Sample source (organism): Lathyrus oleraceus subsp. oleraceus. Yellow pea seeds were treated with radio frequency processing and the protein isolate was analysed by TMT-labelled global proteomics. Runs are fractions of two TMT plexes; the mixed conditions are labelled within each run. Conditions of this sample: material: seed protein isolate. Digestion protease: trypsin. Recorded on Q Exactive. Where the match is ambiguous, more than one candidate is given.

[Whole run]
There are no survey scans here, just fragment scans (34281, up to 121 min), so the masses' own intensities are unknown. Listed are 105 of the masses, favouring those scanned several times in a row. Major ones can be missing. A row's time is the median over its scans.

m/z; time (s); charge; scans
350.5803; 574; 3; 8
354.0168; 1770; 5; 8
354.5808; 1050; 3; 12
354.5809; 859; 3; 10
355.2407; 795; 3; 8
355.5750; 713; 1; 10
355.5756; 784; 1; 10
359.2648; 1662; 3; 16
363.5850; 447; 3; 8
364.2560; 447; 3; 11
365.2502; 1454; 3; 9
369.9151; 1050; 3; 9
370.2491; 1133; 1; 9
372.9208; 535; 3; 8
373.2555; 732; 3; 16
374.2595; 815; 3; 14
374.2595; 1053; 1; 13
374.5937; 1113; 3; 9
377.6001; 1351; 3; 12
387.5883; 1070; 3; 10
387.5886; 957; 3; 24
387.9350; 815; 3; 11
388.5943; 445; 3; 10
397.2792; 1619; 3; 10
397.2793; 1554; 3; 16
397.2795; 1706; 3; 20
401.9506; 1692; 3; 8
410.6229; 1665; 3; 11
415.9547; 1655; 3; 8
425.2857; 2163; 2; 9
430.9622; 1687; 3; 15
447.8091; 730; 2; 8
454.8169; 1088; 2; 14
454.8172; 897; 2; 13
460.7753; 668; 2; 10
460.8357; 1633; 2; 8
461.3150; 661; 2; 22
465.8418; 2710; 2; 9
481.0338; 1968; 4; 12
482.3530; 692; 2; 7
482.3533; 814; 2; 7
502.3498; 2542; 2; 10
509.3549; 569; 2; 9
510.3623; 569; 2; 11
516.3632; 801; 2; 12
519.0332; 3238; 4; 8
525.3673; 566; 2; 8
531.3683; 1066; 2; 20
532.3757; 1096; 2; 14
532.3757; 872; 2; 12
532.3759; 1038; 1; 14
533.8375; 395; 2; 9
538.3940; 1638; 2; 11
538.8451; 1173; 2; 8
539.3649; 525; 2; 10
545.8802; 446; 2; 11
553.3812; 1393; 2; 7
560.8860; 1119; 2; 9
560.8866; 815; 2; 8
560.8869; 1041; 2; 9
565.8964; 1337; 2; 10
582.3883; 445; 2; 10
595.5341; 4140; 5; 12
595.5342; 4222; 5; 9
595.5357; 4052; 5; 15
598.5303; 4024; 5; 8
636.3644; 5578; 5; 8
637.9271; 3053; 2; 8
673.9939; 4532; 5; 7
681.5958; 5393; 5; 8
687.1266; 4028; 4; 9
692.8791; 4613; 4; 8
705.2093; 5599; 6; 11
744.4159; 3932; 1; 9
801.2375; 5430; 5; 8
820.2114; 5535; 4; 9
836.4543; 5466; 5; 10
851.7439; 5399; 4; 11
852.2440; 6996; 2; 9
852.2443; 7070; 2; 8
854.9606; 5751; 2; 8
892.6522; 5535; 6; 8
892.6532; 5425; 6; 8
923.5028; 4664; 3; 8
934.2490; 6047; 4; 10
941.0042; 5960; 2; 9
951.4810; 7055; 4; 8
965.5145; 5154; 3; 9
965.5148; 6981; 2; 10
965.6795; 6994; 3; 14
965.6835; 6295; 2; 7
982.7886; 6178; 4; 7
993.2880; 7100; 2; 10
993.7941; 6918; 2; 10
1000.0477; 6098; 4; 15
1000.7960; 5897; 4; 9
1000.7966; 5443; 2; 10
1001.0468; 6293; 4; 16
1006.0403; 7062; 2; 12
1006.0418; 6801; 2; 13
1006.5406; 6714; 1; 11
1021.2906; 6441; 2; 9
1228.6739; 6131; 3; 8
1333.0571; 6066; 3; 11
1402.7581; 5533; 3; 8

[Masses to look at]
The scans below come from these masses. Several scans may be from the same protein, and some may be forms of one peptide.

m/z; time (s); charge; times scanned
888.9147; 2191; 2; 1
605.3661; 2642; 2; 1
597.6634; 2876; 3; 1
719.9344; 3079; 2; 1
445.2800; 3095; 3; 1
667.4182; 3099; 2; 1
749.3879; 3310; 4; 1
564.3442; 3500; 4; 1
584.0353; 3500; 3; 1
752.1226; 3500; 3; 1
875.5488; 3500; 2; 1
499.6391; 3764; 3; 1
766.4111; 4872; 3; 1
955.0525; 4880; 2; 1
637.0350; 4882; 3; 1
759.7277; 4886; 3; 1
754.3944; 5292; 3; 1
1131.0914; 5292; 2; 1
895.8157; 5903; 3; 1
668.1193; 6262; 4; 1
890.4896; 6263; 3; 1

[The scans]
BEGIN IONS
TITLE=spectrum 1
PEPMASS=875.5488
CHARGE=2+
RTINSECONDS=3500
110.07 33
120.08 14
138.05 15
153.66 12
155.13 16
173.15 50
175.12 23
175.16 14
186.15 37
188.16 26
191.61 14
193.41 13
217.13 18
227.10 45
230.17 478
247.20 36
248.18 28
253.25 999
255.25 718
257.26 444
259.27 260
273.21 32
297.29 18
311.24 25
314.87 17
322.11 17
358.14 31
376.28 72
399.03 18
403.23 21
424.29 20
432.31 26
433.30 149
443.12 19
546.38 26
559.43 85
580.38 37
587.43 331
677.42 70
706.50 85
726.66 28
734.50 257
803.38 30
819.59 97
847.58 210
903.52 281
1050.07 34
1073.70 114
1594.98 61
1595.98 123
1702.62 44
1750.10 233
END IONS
Labelled peaks: {"cleaved tag": 230.17, "b(1)": 587.43, "y(6)": 903.52, "b(2)": 734.50, "precursor": 1750.10, "b(3)": 847.58, "y(2)": 433.30, "b(5)": 1073.70, "a(3)": 819.59, "a(2)": 706.50, "a(1)": 559.43, "y(1)": 376.28, "y(4)": 677.42, "int. PEM": 358.14, "y(3)": 546.38, "immonium F": 120.08}
Putative IDs:
1. (tmt)-K(tmt)FIPEMIGK(tmt) (prob. 99%)
Protein: Small ribosomal subunit protein eS1 (KIW84_046421, A0A9D5AY71)

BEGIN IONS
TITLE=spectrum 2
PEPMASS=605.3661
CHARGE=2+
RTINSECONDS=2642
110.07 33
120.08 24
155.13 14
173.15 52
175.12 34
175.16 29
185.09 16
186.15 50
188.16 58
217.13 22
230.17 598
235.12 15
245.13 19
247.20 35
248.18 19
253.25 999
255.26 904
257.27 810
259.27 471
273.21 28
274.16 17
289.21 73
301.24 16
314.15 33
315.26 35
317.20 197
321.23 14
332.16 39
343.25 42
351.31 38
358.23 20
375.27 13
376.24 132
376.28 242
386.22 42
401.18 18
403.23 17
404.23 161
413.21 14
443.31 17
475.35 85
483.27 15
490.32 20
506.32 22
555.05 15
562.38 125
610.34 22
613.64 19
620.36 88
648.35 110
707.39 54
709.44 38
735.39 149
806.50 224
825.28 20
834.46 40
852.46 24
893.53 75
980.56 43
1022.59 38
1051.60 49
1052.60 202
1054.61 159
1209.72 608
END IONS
Labelled peaks: {"precursor": 1209.72, "cleaved tag": 230.17, "y(1)": 376.28, "y(5)": 806.50, "b(1)": 317.20, "b(2)": 404.23, "b(5)": 735.39, "a(2)": 376.24, "y(3)": 562.38, "b(4)": 648.35, "a(4)": 620.36, "y(2)": 475.35, "y(6)": 893.53, "a(1)": 289.21, "a(5)": 707.39, "b(2)-H2O": 386.22, "b(6)": 834.46, "int. SPF": 332.16, "y(4)": 709.44, "int. SPF-H2O": 314.15, "immonium F": 120.08, "b(3)-H2O": 483.27}
Putative IDs:
1. (tmt)-SSPFSVK(tmt) (prob. 99%)
Protein: Pyridoxal 5'-phosphate synthase subunit PDX1.3 (KIW84_015197, A0A9D5BPZ4)

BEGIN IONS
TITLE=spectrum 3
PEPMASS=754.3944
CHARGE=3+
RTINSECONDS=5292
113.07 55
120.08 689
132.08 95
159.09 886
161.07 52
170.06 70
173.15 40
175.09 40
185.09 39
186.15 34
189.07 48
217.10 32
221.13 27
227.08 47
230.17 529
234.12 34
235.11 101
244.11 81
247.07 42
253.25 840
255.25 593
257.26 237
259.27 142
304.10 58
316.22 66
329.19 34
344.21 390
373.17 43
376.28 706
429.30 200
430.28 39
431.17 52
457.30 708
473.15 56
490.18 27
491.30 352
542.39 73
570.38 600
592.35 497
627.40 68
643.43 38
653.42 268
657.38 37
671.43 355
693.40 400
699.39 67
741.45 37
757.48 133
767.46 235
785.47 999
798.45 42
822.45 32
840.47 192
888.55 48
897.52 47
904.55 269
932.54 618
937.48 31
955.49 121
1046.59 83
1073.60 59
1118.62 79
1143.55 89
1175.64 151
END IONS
Labelled peaks: {"b(5)": 785.47, "immonium W": 159.09, "b(2)": 457.30, "y(1)": 376.28, "immonium F": 120.08, "b(6)": 932.54, "b(3)": 570.38, "cleaved tag": 230.17, "y(3)": 592.35, "y(4)": 693.40, "b(1)": 344.21, "b(4)": 671.43, "y(2)": 491.30, "a(6)": 904.55, "b(4)-H2O": 653.42, "b(5)-H2O": 767.46, "a(2)": 429.30, "y(5)": 840.47, "b(8)": 1175.64, "a(5)": 757.48, "y(6)": 955.49, "y(8)": 1143.55, "int. WG": 244.11, "b(7)": 1118.62, "a(3)": 542.39, "a(1)": 316.22, "int. GMD": 304.10, "int. GM-CO": 161.07, "int. GM": 189.07, "int. MD": 247.07, "a(4)": 643.43, "y(5)-H2O": 822.45, "y(6)-H2O": 937.48, "int. WGMD": 490.18}
Putative IDs:
1. (tmt)-NLLTNFWGMDFTTDK(tmt) (prob. 99%)
Protein: Small ribosomal subunit protein eS1 (KIW84_046421, A0A9D5AY71)

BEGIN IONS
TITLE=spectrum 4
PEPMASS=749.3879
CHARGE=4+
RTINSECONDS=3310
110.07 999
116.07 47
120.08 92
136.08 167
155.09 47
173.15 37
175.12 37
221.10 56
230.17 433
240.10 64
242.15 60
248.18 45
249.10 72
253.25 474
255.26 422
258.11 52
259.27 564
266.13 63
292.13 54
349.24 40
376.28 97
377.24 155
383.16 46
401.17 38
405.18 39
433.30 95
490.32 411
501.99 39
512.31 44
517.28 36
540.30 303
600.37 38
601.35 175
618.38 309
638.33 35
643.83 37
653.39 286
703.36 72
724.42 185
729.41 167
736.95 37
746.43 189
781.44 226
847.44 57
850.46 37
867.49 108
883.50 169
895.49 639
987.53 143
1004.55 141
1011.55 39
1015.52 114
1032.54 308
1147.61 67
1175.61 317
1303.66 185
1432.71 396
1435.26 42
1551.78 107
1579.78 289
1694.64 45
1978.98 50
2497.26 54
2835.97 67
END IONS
Labelled peaks: {"immonium H": 110.07, "b(6)": 895.49, "cleaved tag": 230.17, "y(3)": 490.32, "b(10)": 1432.71, "b(8)": 1175.61, "y(4)": 618.38, "b(7)": 1032.54, "b(2)": 540.30, "b(11)": 1579.78, "b(3)": 653.39, "b(5)": 781.44, "y(5)": 746.43, "b(4)": 724.42, "b(9)": 1303.66, "y(4)-NH3": 601.35, "y(6)": 883.50, "immonium Y": 136.08, "y(5)-NH3": 729.41, "b(1)": 377.24, "a(7)": 1004.55, "b(7)-NH3": 1015.52, "a(6)": 867.49, "a(11)": 1551.78, "y(1)": 376.28, "y(2)": 433.30, "immonium F": 120.08, "a(8)": 1147.61, "int. QE-H2O": 240.10, "int. QH": 266.13, "int. LQ": 242.15, "int. QY": 292.13, "int. QE": 258.11, "int. E(me)QE-H2O": 383.16, "a(2)": 512.31, "a(1)": 349.24, "int. QEF": 405.18, "y(7)": 1011.55, "y(4)-H2O": 600.37, "int. E(me)QE": 401.17, "b(9)-NH3++": 643.83}
Putative IDs:
1. (tmt)-FYLAGNHE(me)QEFLQYQHQQGGK(tmt) (prob. 90%)
Protein: Legumin A (LEGA, P02857)

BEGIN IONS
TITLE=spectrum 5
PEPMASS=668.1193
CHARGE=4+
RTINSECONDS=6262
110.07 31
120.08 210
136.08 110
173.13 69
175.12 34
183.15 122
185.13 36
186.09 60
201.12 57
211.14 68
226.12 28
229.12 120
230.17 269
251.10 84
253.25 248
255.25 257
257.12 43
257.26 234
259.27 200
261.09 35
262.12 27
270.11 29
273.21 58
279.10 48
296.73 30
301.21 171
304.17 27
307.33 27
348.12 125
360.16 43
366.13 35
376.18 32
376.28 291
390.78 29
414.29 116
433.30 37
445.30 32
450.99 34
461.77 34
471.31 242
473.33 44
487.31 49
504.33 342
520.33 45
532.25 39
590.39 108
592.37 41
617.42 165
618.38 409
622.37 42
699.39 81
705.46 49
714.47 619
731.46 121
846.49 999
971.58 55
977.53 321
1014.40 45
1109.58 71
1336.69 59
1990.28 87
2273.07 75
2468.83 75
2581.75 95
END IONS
Labelled peaks: {"b(6)": 846.49, "y(4)": 714.47, "b(4)": 618.38, "y(2)": 504.33, "b(7)": 977.53, "y(1)": 376.28, "cleaved tag": 230.17, "b(3)": 471.31, "immonium F": 120.08, "b(1)": 301.21, "y(3)": 617.42, "int. DYS-H2O": 348.12, "int. PL-CO": 183.15, "b(5)": 731.46, "int. ID": 229.12, "b(2)": 414.29, "immonium Y": 136.08, "a(4)": 590.39, "int. YS": 251.10, "int. SI-CO": 173.13, "int. PL": 211.14, "int. AN": 186.09, "b(10)": 1336.69, "a(1)": 273.21, "int. SI": 201.12, "y(2)-NH3": 487.31, "int. DY": 279.10, "int. IDM": 360.16, "int. ANA": 257.12, "int. IA": 185.13, "int. DYS": 366.13}
Putative IDs:
1. (tmt)-AIGFIDMMIDYSIANAPLQK(tmt) (prob. 99%)
Protein: a variant or close relative of Enoyl-[acyl-carrier-protein] reductase [NADH], chloroplastic (KIW84_034698, A0A9D4Y040)

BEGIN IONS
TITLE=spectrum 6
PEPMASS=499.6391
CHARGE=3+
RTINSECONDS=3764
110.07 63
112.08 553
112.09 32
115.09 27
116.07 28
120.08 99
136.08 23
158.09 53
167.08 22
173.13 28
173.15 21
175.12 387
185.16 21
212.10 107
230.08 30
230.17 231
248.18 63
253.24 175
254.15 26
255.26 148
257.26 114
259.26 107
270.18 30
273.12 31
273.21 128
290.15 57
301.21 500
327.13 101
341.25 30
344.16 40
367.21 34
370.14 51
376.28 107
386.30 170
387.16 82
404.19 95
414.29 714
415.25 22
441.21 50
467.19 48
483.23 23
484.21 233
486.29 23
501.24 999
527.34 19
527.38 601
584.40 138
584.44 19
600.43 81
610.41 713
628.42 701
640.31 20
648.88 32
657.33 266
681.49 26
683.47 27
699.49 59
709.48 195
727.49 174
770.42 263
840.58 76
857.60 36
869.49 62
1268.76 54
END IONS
Labelled peaks: {"y(4)": 501.24, "b(2)": 414.29, "b(4)-H2O": 610.41, "b(4)": 628.42, "b(3)": 527.38, "b(1)": 301.21, "y(1)": 175.12, "y(4)-NH3": 484.21, "cleaved tag": 230.17, "b(5)-H2O": 709.48, "b(5)": 727.49, "a(2)": 386.30, "a(1)": 273.21, "int. PN": 212.10, "int. PND": 327.13, "y(3)": 404.19, "y(3)-NH3": 387.16, "a(4)": 600.43, "b(6)": 840.58, "a(5)": 699.49, "y(2)": 290.15, "y(1)-NH3": 158.09, "immonium R-NH3": 112.09, "y(2)-NH3": 273.12, "int. ND": 230.08, "y(4)-H2O": 483.23}
Putative IDs:
1. (tmt)-AILTVLRPNDR (prob. 75%)

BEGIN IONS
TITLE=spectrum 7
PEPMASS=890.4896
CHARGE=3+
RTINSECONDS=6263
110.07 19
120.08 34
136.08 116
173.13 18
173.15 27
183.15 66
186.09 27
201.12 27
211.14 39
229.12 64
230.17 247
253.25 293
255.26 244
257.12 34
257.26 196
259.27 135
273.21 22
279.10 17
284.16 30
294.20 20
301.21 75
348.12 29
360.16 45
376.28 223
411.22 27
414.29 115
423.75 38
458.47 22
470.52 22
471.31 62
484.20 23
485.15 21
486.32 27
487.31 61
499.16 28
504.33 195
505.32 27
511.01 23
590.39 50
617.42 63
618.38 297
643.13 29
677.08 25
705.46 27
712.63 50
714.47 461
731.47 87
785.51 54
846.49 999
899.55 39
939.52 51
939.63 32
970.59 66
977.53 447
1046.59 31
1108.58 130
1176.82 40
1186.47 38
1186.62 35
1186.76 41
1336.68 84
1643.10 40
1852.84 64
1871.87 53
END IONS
Same neutral mass as scan 5, in a different charge state and at about the same time. The peaks in common include that scan's b(5), b(6), b(7), b(10), y(1), y(2), y(3) and y(4).
Labelled peaks: {"b(6)": 846.49, "y(4)": 714.47, "b(7)": 977.53, "b(4)": 618.38, "cleaved tag": 230.17, "y(1)": 376.28, "y(2)": 504.33, "b(8)": 1108.58, "immonium Y": 136.08, "b(2)": 414.29, "b(5)": 731.47, "b(10)": 1336.68, "b(1)": 301.21, "int. PL-CO": 183.15, "y(7)": 970.59, "int. ID": 229.12, "y(3)": 617.42, "b(3)": 471.31, "y(2)-NH3": 487.31, "y(5)": 785.51, "a(4)": 590.39, "int. IDM": 360.16, "y(6)": 899.55, "int. PL": 211.14, "immonium F": 120.08, "int. ANA": 257.12, "int. SI": 201.12, "y(2)-H2O": 486.32, "int. AN": 186.09, "a(1)": 273.21, "int. SI-CO": 173.13, "int. DY": 279.10}
Putative IDs:
1. (tmt)-AIGFIDMMIDYSIANAPLQK(tmt) (prob. 99%)
Protein: a variant or close relative of Enoyl-[acyl-carrier-protein] reductase [NADH], chloroplastic (KIW84_034698, A0A9D4Y040)

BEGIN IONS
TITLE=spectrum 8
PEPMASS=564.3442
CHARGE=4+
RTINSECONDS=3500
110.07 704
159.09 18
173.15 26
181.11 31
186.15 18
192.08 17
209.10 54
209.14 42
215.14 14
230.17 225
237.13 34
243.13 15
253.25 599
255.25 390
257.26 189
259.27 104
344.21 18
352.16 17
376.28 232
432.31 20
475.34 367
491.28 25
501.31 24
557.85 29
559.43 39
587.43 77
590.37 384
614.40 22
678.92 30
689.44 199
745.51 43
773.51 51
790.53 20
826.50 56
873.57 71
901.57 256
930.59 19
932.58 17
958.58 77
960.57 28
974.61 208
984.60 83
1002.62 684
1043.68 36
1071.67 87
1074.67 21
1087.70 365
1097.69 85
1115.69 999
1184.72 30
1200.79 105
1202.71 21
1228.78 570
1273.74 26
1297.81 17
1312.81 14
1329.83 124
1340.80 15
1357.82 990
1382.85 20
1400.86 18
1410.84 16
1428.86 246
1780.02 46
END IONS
Labelled peaks: {"b(5)": 1115.69, "b(7)": 1357.82, "immonium H": 110.07, "b(4)": 1002.62, "b(6)": 1228.78, "y(3)": 590.37, "y(2)": 475.34, "a(5)": 1087.70, "b(3)": 901.57, "b(8)": 1428.86, "y(1)": 376.28, "cleaved tag": 230.17, "a(4)": 974.61, "y(4)": 689.44, "a(7)": 1329.83, "a(6)": 1200.79, "b(5)-H2O": 1097.69, "b(4)-H2O": 984.60, "b(1)": 587.43, "a(3)": 873.57, "y(5)": 826.50, "int. AH": 209.10, "b(2)": 773.51, "b(11)": 1780.02, "a(2)": 745.51, "int. HV-CO": 209.14, "a(1)": 559.43, "int. HV": 237.13, "int. AH-CO": 181.11, "a(8)": 1400.86, "immonium W": 159.09, "int. HVD": 352.16, "b(8)-H2O": 1410.84, "int. IE": 243.13, "b(7)-NH3": 1340.80, "int. TL": 215.14}
Putative IDs:
1. (tmt)-K(tmt)WQTLIEAHVDVK(tmt) (prob. 99%)
Protein: Small ribosomal subunit protein eS1 (KIW84_046421, A0A9D5AY71)

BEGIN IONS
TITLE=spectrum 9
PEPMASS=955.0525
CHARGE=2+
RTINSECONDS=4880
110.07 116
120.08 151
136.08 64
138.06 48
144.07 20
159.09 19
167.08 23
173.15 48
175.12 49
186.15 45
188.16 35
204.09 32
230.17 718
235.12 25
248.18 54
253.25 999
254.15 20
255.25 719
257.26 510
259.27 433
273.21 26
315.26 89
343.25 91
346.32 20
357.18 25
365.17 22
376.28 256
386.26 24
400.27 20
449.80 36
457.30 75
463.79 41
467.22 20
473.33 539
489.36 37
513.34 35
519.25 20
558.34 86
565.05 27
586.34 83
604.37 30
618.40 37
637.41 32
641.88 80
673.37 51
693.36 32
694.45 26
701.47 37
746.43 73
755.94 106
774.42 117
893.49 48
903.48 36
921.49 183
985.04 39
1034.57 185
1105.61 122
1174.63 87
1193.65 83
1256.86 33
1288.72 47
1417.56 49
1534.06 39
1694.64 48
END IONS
Labelled peaks: {"cleaved tag": 230.17, "y(2)": 473.33, "y(1)": 376.28, "b(7)": 1034.57, "b(6)": 921.49, "immonium F": 120.08, "b(8)": 1105.61, "b(5)": 774.42, "b(1)": 343.25, "a(1)": 315.26, "b(9)-H2O": 1174.63, "a(3)": 558.34, "b(3)": 586.34, "b(2)": 457.30, "a(5)": 746.43, "b(4)": 673.37, "a(6)": 893.49, "b(6)-H2O": 903.48, "y(3)": 604.37}
Putative IDs:
1. (tmt)-LNESTFLASLMPK(tmt) (prob. 99%)
Protein: tripeptidyl-peptidase II (KIW84_012936, A0A9D5BIU3)

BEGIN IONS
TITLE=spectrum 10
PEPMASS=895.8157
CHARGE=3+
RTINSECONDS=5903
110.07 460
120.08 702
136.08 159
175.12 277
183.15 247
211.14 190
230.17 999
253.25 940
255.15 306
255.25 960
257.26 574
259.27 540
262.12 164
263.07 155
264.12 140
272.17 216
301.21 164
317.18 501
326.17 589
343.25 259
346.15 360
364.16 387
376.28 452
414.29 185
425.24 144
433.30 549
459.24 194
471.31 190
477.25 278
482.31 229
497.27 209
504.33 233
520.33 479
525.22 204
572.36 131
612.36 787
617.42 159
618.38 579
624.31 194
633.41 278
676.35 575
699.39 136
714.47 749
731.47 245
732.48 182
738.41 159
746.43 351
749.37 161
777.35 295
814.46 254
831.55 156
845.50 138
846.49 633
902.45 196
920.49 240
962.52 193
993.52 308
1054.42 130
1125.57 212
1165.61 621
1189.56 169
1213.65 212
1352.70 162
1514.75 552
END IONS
Relative to scan 5, this peptide measures about 15.98 Da heavier. Shared peaks include scan 5's b(3), b(4), b(5), b(6), y(1), y(2), y(3) and y(4). Moved by the same mass: scan 5's b(7) to 993.52.
Labelled peaks: {"cleaved tag": 230.17, "y(4)": 714.47, "immonium F": 120.08, "b(6)": 846.49, "b(4)": 618.38, "y(1)": 376.28, "b(7)": 993.52, "b(5)": 731.47, "y(2)": 504.33, "b(3)": 471.31, "b(2)": 414.29, "b(1)": 301.21, "immonium Y": 136.08, "y(3)": 617.42}
Putative IDs:
1. (tmt)-AIGFIDM(ox)MIDYSIANAPLQK(tmt) (prob. 99%)
Protein: a variant or close relative of Enoyl-[acyl-carrier-protein] reductase [NADH], chloroplastic (KIW84_034698, A0A9D4Y040)

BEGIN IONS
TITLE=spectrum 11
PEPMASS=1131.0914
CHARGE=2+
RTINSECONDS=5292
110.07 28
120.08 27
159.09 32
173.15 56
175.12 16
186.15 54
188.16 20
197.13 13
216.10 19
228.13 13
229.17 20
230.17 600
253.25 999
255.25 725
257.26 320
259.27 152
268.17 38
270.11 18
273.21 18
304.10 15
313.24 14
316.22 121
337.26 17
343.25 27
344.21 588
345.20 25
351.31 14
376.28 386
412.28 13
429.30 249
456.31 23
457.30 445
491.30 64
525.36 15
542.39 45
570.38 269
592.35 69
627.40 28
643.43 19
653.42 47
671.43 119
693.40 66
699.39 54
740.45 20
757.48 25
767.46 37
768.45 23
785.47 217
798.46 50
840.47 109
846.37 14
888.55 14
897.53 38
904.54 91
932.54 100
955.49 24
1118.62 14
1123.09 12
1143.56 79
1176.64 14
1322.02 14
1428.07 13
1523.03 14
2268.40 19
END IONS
The same neutral mass as scan 3, at another charge and at about the same time. Recurring here: scan 3's b(7), y(1), y(2), y(3), y(4), y(5), y(6) and y(8).
Labelled peaks: {"cleaved tag": 230.17, "b(1)": 344.21, "b(2)": 457.30, "y(1)": 376.28, "b(3)": 570.38, "a(2)": 429.30, "b(5)": 785.47, "a(1)": 316.22, "b(4)": 671.43, "y(5)": 840.47, "b(6)": 932.54, "a(6)": 904.54, "y(8)": 1143.56, "y(3)": 592.35, "y(4)": 693.40, "y(2)": 491.30, "b(4)-H2O": 653.42, "a(3)": 542.39, "b(5)-H2O": 767.46, "immonium W": 159.09, "immonium F": 120.08, "a(5)": 757.48, "y(6)": 955.49, "b(5)-NH3": 768.45, "a(4)": 643.43, "int. TN": 216.10, "int. GMD": 304.10, "b(7)": 1118.62}
Putative IDs:
1. (tmt)-NLLTNFWGMDFTTDK(tmt) (prob. 99%)
Protein: Small ribosomal subunit protein eS1 (KIW84_046421, A0A9D5AY71)

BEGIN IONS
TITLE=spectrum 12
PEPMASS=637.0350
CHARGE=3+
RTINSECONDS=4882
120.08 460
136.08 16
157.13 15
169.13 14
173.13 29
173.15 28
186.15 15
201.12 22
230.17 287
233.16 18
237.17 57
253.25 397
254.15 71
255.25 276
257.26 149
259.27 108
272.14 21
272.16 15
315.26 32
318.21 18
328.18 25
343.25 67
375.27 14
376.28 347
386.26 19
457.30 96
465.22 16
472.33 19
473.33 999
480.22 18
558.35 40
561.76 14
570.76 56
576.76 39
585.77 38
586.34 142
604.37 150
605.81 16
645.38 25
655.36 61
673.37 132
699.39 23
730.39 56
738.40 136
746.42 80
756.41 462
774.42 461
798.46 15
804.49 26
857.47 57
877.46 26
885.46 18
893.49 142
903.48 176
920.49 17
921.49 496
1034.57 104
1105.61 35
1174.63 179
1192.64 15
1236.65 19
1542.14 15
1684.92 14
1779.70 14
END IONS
The same neutral mass as scan 9, in a different charge state and at about the same time. The peaks in common include that scan's b(4), b(5), b(6), b(7), b(8), y(1), y(2) and y(3).
Labelled peaks: {"y(2)": 473.33, "b(6)": 921.49, "b(5)-H2O": 756.41, "b(5)": 774.42, "immonium F": 120.08, "y(1)": 376.28, "cleaved tag": 230.17, "b(9)-H2O": 1174.63, "b(6)-H2O": 903.48, "y(3)": 604.37, "b(3)": 586.34, "a(6)": 893.49, "b(4)": 673.37, "b(7)": 1034.57, "b(2)": 457.30, "a(5)": 746.42, "int. LAS-H2O": 254.15, "b(1)": 343.25, "b(4)-H2O": 655.36, "y(2)++": 237.17, "a(3)": 558.35, "b(8)": 1105.61, "a(1)": 315.26, "int. SL-CO": 173.13, "y(5)": 804.49, "a(4)": 645.38, "int. SL": 201.12, "int. LAS": 272.16, "b(9)": 1192.64}
Putative IDs:
1. (tmt)-LNESTFLASLMPK(tmt) (prob. 99%)
Protein: tripeptidyl-peptidase II (KIW84_012936, A0A9D5BIU3)

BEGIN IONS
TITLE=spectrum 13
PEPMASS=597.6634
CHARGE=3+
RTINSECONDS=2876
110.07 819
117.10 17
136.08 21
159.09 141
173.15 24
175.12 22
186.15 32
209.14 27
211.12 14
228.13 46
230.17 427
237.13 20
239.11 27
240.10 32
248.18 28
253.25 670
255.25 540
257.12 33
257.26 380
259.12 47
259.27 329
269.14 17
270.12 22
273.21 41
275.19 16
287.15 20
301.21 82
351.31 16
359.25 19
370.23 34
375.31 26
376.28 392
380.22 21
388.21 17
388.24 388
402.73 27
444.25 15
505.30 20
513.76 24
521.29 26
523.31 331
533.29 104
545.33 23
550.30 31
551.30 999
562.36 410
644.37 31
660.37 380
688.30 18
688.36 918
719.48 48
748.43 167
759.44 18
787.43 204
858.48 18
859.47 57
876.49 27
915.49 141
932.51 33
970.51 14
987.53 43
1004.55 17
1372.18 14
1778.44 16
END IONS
Labelled peaks: {"b(3)": 551.30, "b(4)": 688.36, "immonium H": 110.07, "cleaved tag": 230.17, "y(2)": 562.36, "y(1)": 376.28, "b(2)": 388.24, "a(4)": 660.37, "a(3)": 523.31, "b(5)": 787.43, "y(3)": 748.43, "b(6)": 915.49, "immonium W": 159.09, "b(3)-H2O": 533.29, "b(1)": 301.21, "y(4)-NH3": 859.47, "int. VQ": 228.13, "y(5)-NH3": 987.53, "a(1)": 273.21, "b(2)-H2O": 370.23, "int. QQ": 257.12, "y(4)": 876.49, "int. HV-CO": 209.14, "b(7)-NH3++": 513.76, "y(2)-NH3": 545.33, "immonium Y": 136.08, "int. HV": 237.13, "y(1)-NH3": 359.25, "a(5)": 759.44, "y(4)-H2O": 858.48, "y(5)": 1004.55}
Putative IDs:
1. (tmt)-ASYHVQQWWK(tmt) (prob. 99%)
Protein: Saposin B-type domain-containing protein (KIW84_011263, A0A9D4YM86)

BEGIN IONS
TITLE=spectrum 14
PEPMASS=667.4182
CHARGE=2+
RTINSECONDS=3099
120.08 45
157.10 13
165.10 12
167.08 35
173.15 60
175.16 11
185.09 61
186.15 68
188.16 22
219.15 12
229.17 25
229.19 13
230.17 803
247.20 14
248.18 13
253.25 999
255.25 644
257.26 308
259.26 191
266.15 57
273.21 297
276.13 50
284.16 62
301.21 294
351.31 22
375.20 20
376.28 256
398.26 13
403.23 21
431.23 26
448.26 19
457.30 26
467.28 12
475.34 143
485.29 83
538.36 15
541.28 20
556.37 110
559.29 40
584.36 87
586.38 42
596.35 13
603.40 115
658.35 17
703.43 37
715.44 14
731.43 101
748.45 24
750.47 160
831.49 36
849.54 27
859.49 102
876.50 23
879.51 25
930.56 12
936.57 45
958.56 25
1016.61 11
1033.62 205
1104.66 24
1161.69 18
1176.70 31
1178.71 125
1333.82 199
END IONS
Labelled peaks: {"cleaved tag": 230.17, "a(1)": 273.21, "b(1)": 301.21, "y(1)": 376.28, "y(7)": 1033.62, "precursor": 1333.82, "y(4)": 750.47, "y(2)": 475.34, "y(3)": 603.40, "a(4)": 556.37, "b(6)": 859.49, "b(5)": 731.43, "b(4)": 584.36, "b(3)": 485.29, "int. PSV": 284.16, "int. PSV-H2O": 266.15, "y(6)": 936.57, "immonium F": 120.08, "y(3)-NH3": 586.38, "int. PSVFQ": 559.29, "a(5)": 703.43, "a(6)": 831.49, "y(5)": 849.54, "int. PSVF": 431.23, "a(3)": 457.30, "b(7)": 958.56, "int. VFQ": 375.20, "int. PSVFQV": 658.35, "b(2)": 398.26, "a(7)": 930.56, "b(3)-H2O": 467.28}
Putative IDs:
1. (tmt)-APSVFQVK(tmt) (prob. 99%)
Protein: Small ribosomal subunit protein eS1 (KIW84_046421, A0A9D5AY71)

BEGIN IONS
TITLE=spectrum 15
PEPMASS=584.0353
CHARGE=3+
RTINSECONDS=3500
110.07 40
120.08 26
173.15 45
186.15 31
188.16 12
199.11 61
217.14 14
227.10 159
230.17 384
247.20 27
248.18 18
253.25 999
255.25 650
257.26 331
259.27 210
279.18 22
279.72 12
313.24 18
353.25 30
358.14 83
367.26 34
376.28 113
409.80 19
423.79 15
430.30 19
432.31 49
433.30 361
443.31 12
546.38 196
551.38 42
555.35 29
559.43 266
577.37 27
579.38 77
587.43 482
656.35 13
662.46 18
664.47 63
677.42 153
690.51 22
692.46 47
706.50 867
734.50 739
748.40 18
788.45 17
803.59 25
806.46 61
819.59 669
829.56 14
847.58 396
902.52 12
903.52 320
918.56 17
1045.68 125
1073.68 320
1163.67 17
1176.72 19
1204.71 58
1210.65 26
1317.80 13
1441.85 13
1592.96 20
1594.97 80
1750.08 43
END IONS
The same neutral mass as scan 1, at another charge and at about the same time. Shared peaks include that scan's b(2), b(3), b(5), y(1), y(2), y(3), y(4) and y(6).
Labelled peaks: {"a(2)": 706.50, "b(2)": 734.50, "a(3)": 819.59, "b(1)": 587.43, "b(3)": 847.58, "cleaved tag": 230.17, "y(2)": 433.30, "b(5)": 1073.68, "y(6)": 903.52, "a(1)": 559.43, "y(3)": 546.38, "int. PE": 227.10, "y(4)": 677.42, "a(5)": 1045.68, "y(1)": 376.28, "int. PEM": 358.14, "int. PE-CO": 199.11, "y(5)": 806.46, "b(6)": 1204.71, "precursor": 1750.08, "immonium F": 120.08, "a(6)": 1176.72, "y(5)-H2O": 788.45, "y(8)": 1163.67, "b(3)-H2O": 829.56, "b(7)": 1317.80}
Putative IDs:
1. (tmt)-K(tmt)FIPEMIGK(tmt) (prob. 99%)
Protein: Small ribosomal subunit protein eS1 (KIW84_046421, A0A9D5AY71)

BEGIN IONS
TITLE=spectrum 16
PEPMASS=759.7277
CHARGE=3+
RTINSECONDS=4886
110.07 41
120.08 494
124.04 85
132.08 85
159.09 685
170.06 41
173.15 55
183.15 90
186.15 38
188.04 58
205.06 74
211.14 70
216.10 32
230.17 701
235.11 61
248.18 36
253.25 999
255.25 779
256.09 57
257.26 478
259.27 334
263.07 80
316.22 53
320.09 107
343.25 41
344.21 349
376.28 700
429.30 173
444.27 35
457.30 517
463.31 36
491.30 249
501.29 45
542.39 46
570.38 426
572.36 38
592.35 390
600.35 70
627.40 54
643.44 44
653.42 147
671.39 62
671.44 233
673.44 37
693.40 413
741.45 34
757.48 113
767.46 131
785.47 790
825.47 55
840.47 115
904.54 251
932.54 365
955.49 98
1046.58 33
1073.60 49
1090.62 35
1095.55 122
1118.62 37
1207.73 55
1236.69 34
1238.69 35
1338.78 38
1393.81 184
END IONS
Against scan 11, this peptide measures about 15.99 Da heavier. Shared peaks include scan 11's b(6), b(7), y(1), y(2), y(3), y(4), y(5) and y(6).
Labelled peaks: {"b(5)": 785.47, "cleaved tag": 230.17, "y(1)": 376.28, "immonium W": 159.09, "b(2)": 457.30, "immonium F": 120.08, "b(3)": 570.38, "y(4)": 693.40, "y(3)": 592.35, "b(6)": 932.54, "b(1)": 344.21, "a(6)": 904.54, "y(2)": 491.30, "a(2)": 429.30, "b(4)-H2O": 653.42, "b(5)-H2O": 767.46, "y(8)-CH4SO": 1095.55, "y(5)": 840.47, "a(5)": 757.48, "int. GM(ox)D": 320.09, "y(6)": 955.49, "int. M(ox)D": 263.07, "int. GM(ox)": 205.06, "a(1)": 316.22, "a(3)": 542.39, "b(7)": 1118.62, "a(7)": 1090.62, "int. TN": 216.10}
Putative IDs:
1. (tmt)-NLLTNFWGM(ox)DFTTDK(tmt) (prob. 99%)
Protein: Small ribosomal subunit protein eS1 (KIW84_046421, A0A9D5AY71)

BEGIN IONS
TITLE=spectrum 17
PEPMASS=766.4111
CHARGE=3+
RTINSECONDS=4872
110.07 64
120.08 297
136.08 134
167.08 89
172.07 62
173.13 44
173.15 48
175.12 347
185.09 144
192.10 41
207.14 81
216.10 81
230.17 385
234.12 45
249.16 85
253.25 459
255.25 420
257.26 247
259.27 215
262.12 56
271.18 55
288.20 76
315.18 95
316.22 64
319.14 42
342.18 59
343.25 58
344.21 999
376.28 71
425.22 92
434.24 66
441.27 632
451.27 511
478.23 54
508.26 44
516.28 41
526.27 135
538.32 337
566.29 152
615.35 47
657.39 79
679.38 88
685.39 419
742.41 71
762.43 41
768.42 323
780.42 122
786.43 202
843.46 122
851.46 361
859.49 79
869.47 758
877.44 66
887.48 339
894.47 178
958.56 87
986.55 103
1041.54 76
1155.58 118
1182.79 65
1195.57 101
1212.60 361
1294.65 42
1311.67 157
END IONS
Labelled peaks: {"b(1)": 344.21, "b(6)-H2O": 869.47, "b(2)": 441.27, "y(3)": 451.27, "b(4)": 685.39, "cleaved tag": 230.17, "y(10)": 1212.60, "y(1)": 175.12, "b(6)": 887.48, "b(3)": 538.32, "b(5)-H2O": 768.42, "immonium F": 120.08, "b(5)": 786.43, "y(7)": 894.47, "y(11)": 1311.67, "y(4)": 566.29, "immonium Y": 136.08, "y(6)": 780.42, "y(9)": 1155.58, "b(7)": 986.55, "y(10)-NH3": 1195.57, "y(5)": 679.38, "a(7)": 958.56, "int. NT": 216.10, "a(6)": 859.49, "a(4)": 657.39, "y(2)": 288.20, "y(8)": 1041.54, "y(7)-NH3": 877.44, "y(3)-NH3": 434.24, "a(1)": 316.22, "int. GN": 172.07, "int. PPF": 342.18, "int. NF": 262.12, "y(2)-NH3": 271.18, "int. NF-CO": 234.12, "y(11)-NH3": 1294.65, "int. GNF": 319.14}
Putative IDs:
1. (tmt)-NPPFTTVVGNFNTLDYLR (prob. 99%)
Protein: NADH-ubiquinone oxidoreductase 21kDa subunit N-terminal domain-containing protein (KIW84_014778, A0A9D5BNZ0)

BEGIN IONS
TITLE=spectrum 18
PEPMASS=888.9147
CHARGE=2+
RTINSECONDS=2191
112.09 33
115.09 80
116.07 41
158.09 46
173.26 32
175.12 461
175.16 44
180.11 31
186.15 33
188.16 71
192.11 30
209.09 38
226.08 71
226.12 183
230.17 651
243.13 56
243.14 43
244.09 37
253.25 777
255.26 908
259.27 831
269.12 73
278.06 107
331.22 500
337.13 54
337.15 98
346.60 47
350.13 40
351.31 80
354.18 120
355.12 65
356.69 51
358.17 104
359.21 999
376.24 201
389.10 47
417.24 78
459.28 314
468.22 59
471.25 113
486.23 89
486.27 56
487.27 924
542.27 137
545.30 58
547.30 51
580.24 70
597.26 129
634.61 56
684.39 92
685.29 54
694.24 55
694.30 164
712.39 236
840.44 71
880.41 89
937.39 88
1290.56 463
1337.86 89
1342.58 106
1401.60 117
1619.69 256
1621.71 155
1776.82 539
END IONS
Labelled peaks: {"b(1)": 359.21, "b(2)": 487.27, "cleaved tag": 230.17, "precursor": 1776.82, "a(1)": 331.22, "y(10)": 1290.56, "y(1)": 175.12, "a(2)": 459.28, "b(4)": 712.39, "int. QP": 226.12, "y(5)": 694.30, "int. PQQNE": 597.26, "int. QPQ": 354.18, "y(11)-NH3": 1401.60, "int. C[+45.9877]Q": 278.06, "b(9)-H2O": 1342.58, "a(4)": 684.39, "precursor-NH3++": 880.41, "y(7)": 937.39, "y(3)": 417.24, "b(5)": 840.44, "int. NE-H2O": 226.08, "int. PQQN": 468.22, "y(4)": 545.30, "int. LE": 243.13, "y(1)-NH3": 158.09, "int. NE": 244.09, "immonium R-NH3": 112.09}
Putative IDs:
1. [+229.1629]-EQPQQNEC[+45.9877]QLER (prob. 90%)
Protein: Legumin A (LEGA, P02857)

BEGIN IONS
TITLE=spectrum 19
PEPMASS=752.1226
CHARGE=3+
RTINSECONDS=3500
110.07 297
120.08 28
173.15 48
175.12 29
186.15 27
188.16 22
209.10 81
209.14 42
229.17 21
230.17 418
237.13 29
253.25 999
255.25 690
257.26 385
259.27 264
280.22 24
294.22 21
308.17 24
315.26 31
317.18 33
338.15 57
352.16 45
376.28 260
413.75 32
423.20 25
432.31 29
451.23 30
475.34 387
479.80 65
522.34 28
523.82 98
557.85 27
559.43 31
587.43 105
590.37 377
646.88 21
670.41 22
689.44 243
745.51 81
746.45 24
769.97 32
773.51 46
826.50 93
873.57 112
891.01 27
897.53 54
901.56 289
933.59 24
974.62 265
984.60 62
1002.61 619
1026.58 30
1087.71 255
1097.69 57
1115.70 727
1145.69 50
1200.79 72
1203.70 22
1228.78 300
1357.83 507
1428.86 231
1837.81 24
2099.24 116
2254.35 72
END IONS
Same neutral mass as scan 8, at another charge and at about the same time. Recurring here: scan 8's b(6), b(7), b(8), y(1), y(2), y(3), y(4) and y(5).
Labelled peaks: {"b(5)": 1115.70, "b(4)": 1002.61, "b(7)": 1357.83, "cleaved tag": 230.17, "y(2)": 475.34, "y(3)": 590.37, "b(6)": 1228.78, "immonium H": 110.07, "b(3)": 901.56, "a(4)": 974.62, "y(1)": 376.28, "a(5)": 1087.71, "y(4)": 689.44, "b(8)": 1428.86, "a(3)": 873.57, "b(1)": 587.43, "y(5)": 826.50, "a(2)": 745.51, "int. AH": 209.10, "a(6)": 1200.79, "precursor": 2254.35, "b(4)-H2O": 984.60, "int. EAH": 338.15, "b(5)-H2O": 1097.69, "y(6)": 897.53, "b(2)": 773.51, "int. HVD": 352.16, "int. HV-CO": 209.14, "y(5)++": 413.75, "a(1)": 559.43, "y(7)": 1026.58, "int. IEAH": 451.23, "int. HV": 237.13, "int. AHVD": 423.20, "precursor-NH3+++": 746.45, "int. AHV": 308.17, "b(7)-H2O++": 670.41, "b(1)++": 294.22}
Putative IDs:
1. (tmt)-K(tmt)WQTLIEAHVDVK(tmt) (prob. 99%)
Protein: Small ribosomal subunit protein eS1 (KIW84_046421, A0A9D5AY71)

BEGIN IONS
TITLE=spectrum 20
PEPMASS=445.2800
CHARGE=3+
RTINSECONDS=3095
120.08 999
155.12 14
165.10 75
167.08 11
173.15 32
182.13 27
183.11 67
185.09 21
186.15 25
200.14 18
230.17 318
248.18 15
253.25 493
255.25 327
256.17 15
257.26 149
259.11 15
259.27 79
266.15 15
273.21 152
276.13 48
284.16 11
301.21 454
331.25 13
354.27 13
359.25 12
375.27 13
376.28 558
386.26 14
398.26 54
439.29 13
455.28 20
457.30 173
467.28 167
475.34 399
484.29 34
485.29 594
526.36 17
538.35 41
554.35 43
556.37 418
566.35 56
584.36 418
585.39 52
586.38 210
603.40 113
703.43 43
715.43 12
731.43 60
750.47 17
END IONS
Same neutral mass as scan 14, at another charge and at about the same time. The peaks in common include that scan's b(2), b(3), b(4), b(5), y(1), y(2), y(3) and y(4).
Labelled peaks: {"immonium F": 120.08, "b(3)": 485.29, "y(1)": 376.28, "b(1)": 301.21, "a(4)": 556.37, "b(4)": 584.36, "y(2)": 475.34, "cleaved tag": 230.17, "y(3)-NH3": 586.38, "a(3)": 457.30, "b(3)-H2O": 467.28, "a(1)": 273.21, "y(3)": 603.40, "b(5)": 731.43, "b(4)-H2O": 566.35, "b(2)": 398.26, "y(3)-H2O": 585.39, "int. FQ": 276.13, "a(5)": 703.43, "int. PS": 185.09, "y(4)": 750.47, "int. PSV-H2O": 266.15, "y(1)-NH3": 359.25, "int. PS-H2O": 167.08, "int. PSV": 284.16}
Putative IDs:
1. (tmt)-APSVFQVK(tmt) (prob. 99%)
Protein: Small ribosomal subunit protein eS1 (KIW84_046421, A0A9D5AY71)

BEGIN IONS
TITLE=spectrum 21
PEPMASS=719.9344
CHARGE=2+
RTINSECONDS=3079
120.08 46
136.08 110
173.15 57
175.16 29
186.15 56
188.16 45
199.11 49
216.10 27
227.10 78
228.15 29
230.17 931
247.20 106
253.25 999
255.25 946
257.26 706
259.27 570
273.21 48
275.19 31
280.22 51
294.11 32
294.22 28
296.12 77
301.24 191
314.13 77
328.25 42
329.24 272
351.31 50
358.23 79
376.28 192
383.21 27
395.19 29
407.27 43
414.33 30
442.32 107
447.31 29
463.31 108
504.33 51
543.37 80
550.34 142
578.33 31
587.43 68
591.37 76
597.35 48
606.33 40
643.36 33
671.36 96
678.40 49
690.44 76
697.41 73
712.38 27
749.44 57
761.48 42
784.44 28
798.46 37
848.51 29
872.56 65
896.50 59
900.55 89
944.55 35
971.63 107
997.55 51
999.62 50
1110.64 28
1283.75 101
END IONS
Labelled peaks: {"cleaved tag": 230.17, "b(1)": 329.24, "y(1)": 376.28, "a(1)": 301.24, "b(2)": 442.32, "b(3)": 543.37, "b(4)": 690.44, "y(4)": 591.37, "y(7)": 896.50, "y(6)": 749.44, "y(8)": 997.55, "y(3)": 504.33, "y(5)": 678.40, "immonium F": 120.08, "b(5)": 761.48, "a(2)": 414.33, "y(2)": 447.31, "b(6)": 848.51, "y(9)": 1110.64}
Putative IDs:
1. (tmt)-VITFASSGAK(tmt) (prob. 90%)
Protein: tripeptidyl-peptidase II (KIW84_012936, A0A9D5BIU3)

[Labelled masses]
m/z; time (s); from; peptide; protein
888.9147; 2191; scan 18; [+229.1629]-EQPQQNEC[+45.9877]QLER; LEGA
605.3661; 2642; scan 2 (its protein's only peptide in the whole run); (tmt)-SSPFSVK(tmt); Pyridoxal 5'-phosphate synthase subunit PDX1.3 (A0A9D5BPZ4) (rests on one peptide)
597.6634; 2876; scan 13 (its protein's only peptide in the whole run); (tmt)-ASYHVQQWWK(tmt); Saposin B-type domain-containing protein (A0A9D4YM86) (rests on one peptide)
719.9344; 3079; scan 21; (tmt)-VITFASSGAK(tmt); tripeptidyl-peptidase II (A0A9D5BIU3)
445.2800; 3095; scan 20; (tmt)-APSVFQVK(tmt); Small ribosomal subunit protein eS1 (A0A9D5AY71)
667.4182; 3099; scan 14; (tmt)-APSVFQVK(tmt); Small ribosomal subunit protein eS1 (A0A9D5AY71)
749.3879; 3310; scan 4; (tmt)-FYLAGNHE(me)QEFLQYQHQQGGK(tmt); LEGA
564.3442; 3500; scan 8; (tmt)-K(tmt)WQTLIEAHVDVK(tmt); Small ribosomal subunit protein eS1 (A0A9D5AY71)
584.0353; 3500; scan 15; (tmt)-K(tmt)FIPEMIGK(tmt); Small ribosomal subunit protein eS1 (A0A9D5AY71)
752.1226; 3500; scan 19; (tmt)-K(tmt)WQTLIEAHVDVK(tmt); Small ribosomal subunit protein eS1 (A0A9D5AY71)
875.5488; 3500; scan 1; (tmt)-K(tmt)FIPEMIGK(tmt); Small ribosomal subunit protein eS1 (A0A9D5AY71)
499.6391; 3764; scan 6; (tmt)-AILTVLRPNDR (uncertain); -
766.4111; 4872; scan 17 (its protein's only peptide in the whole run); (tmt)-NPPFTTVVGNFNTLDYLR; NADH-ubiquinone oxidoreductase 21kDa subunit N-terminal domain-containing protein (A0A9D5BNZ0) (rests on one peptide)
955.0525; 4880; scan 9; (tmt)-LNESTFLASLMPK(tmt); tripeptidyl-peptidase II (A0A9D5BIU3)
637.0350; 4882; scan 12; (tmt)-LNESTFLASLMPK(tmt); tripeptidyl-peptidase II (A0A9D5BIU3)
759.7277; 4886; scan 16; (tmt)-NLLTNFWGM(ox)DFTTDK(tmt); Small ribosomal subunit protein eS1 (A0A9D5AY71)
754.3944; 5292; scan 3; (tmt)-NLLTNFWGMDFTTDK(tmt); Small ribosomal subunit protein eS1 (A0A9D5AY71)
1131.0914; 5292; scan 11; (tmt)-NLLTNFWGMDFTTDK(tmt); Small ribosomal subunit protein eS1 (A0A9D5AY71)
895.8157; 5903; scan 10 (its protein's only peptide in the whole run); (tmt)-AIGFIDM(ox)MIDYSIANAPLQK(tmt); a variant or close relative of Enoyl-[acyl-carrier-protein] reductase [NADH], chloroplastic (A0A9D4Y040) (rests on one peptide)
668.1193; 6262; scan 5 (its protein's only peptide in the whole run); (tmt)-AIGFIDMMIDYSIANAPLQK(tmt); a variant or close relative of Enoyl-[acyl-carrier-protein] reductase [NADH], chloroplastic (A0A9D4Y040) (rests on one peptide)
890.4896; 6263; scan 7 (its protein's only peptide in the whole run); (tmt)-AIGFIDMMIDYSIANAPLQK(tmt); a variant or close relative of Enoyl-[acyl-carrier-protein] reductase [NADH], chloroplastic (A0A9D4Y040) (rests on one peptide)

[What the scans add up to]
- Scans 1, 3, 8, 11, 14, 15, 16, 19 and 20: 4 peptides of Small ribosomal subunit protein eS1 (KIW84_046421, A0A9D5AY71). These scans cover residues 71-78, 132-146, 153-165 and 224-232 of its 298 residues.
- Scans 4 and 18: 2 peptides of Legumin A (LEGA, P02857). These scans cover residues 24-35 and 181-201 of its 517 residues.
- Scans 9, 12 and 21: 2 peptides of tripeptidyl-peptidase II (KIW84_012936, A0A9D5BIU3). These scans cover residues 54-66 and 772-781 of its 1338 residues.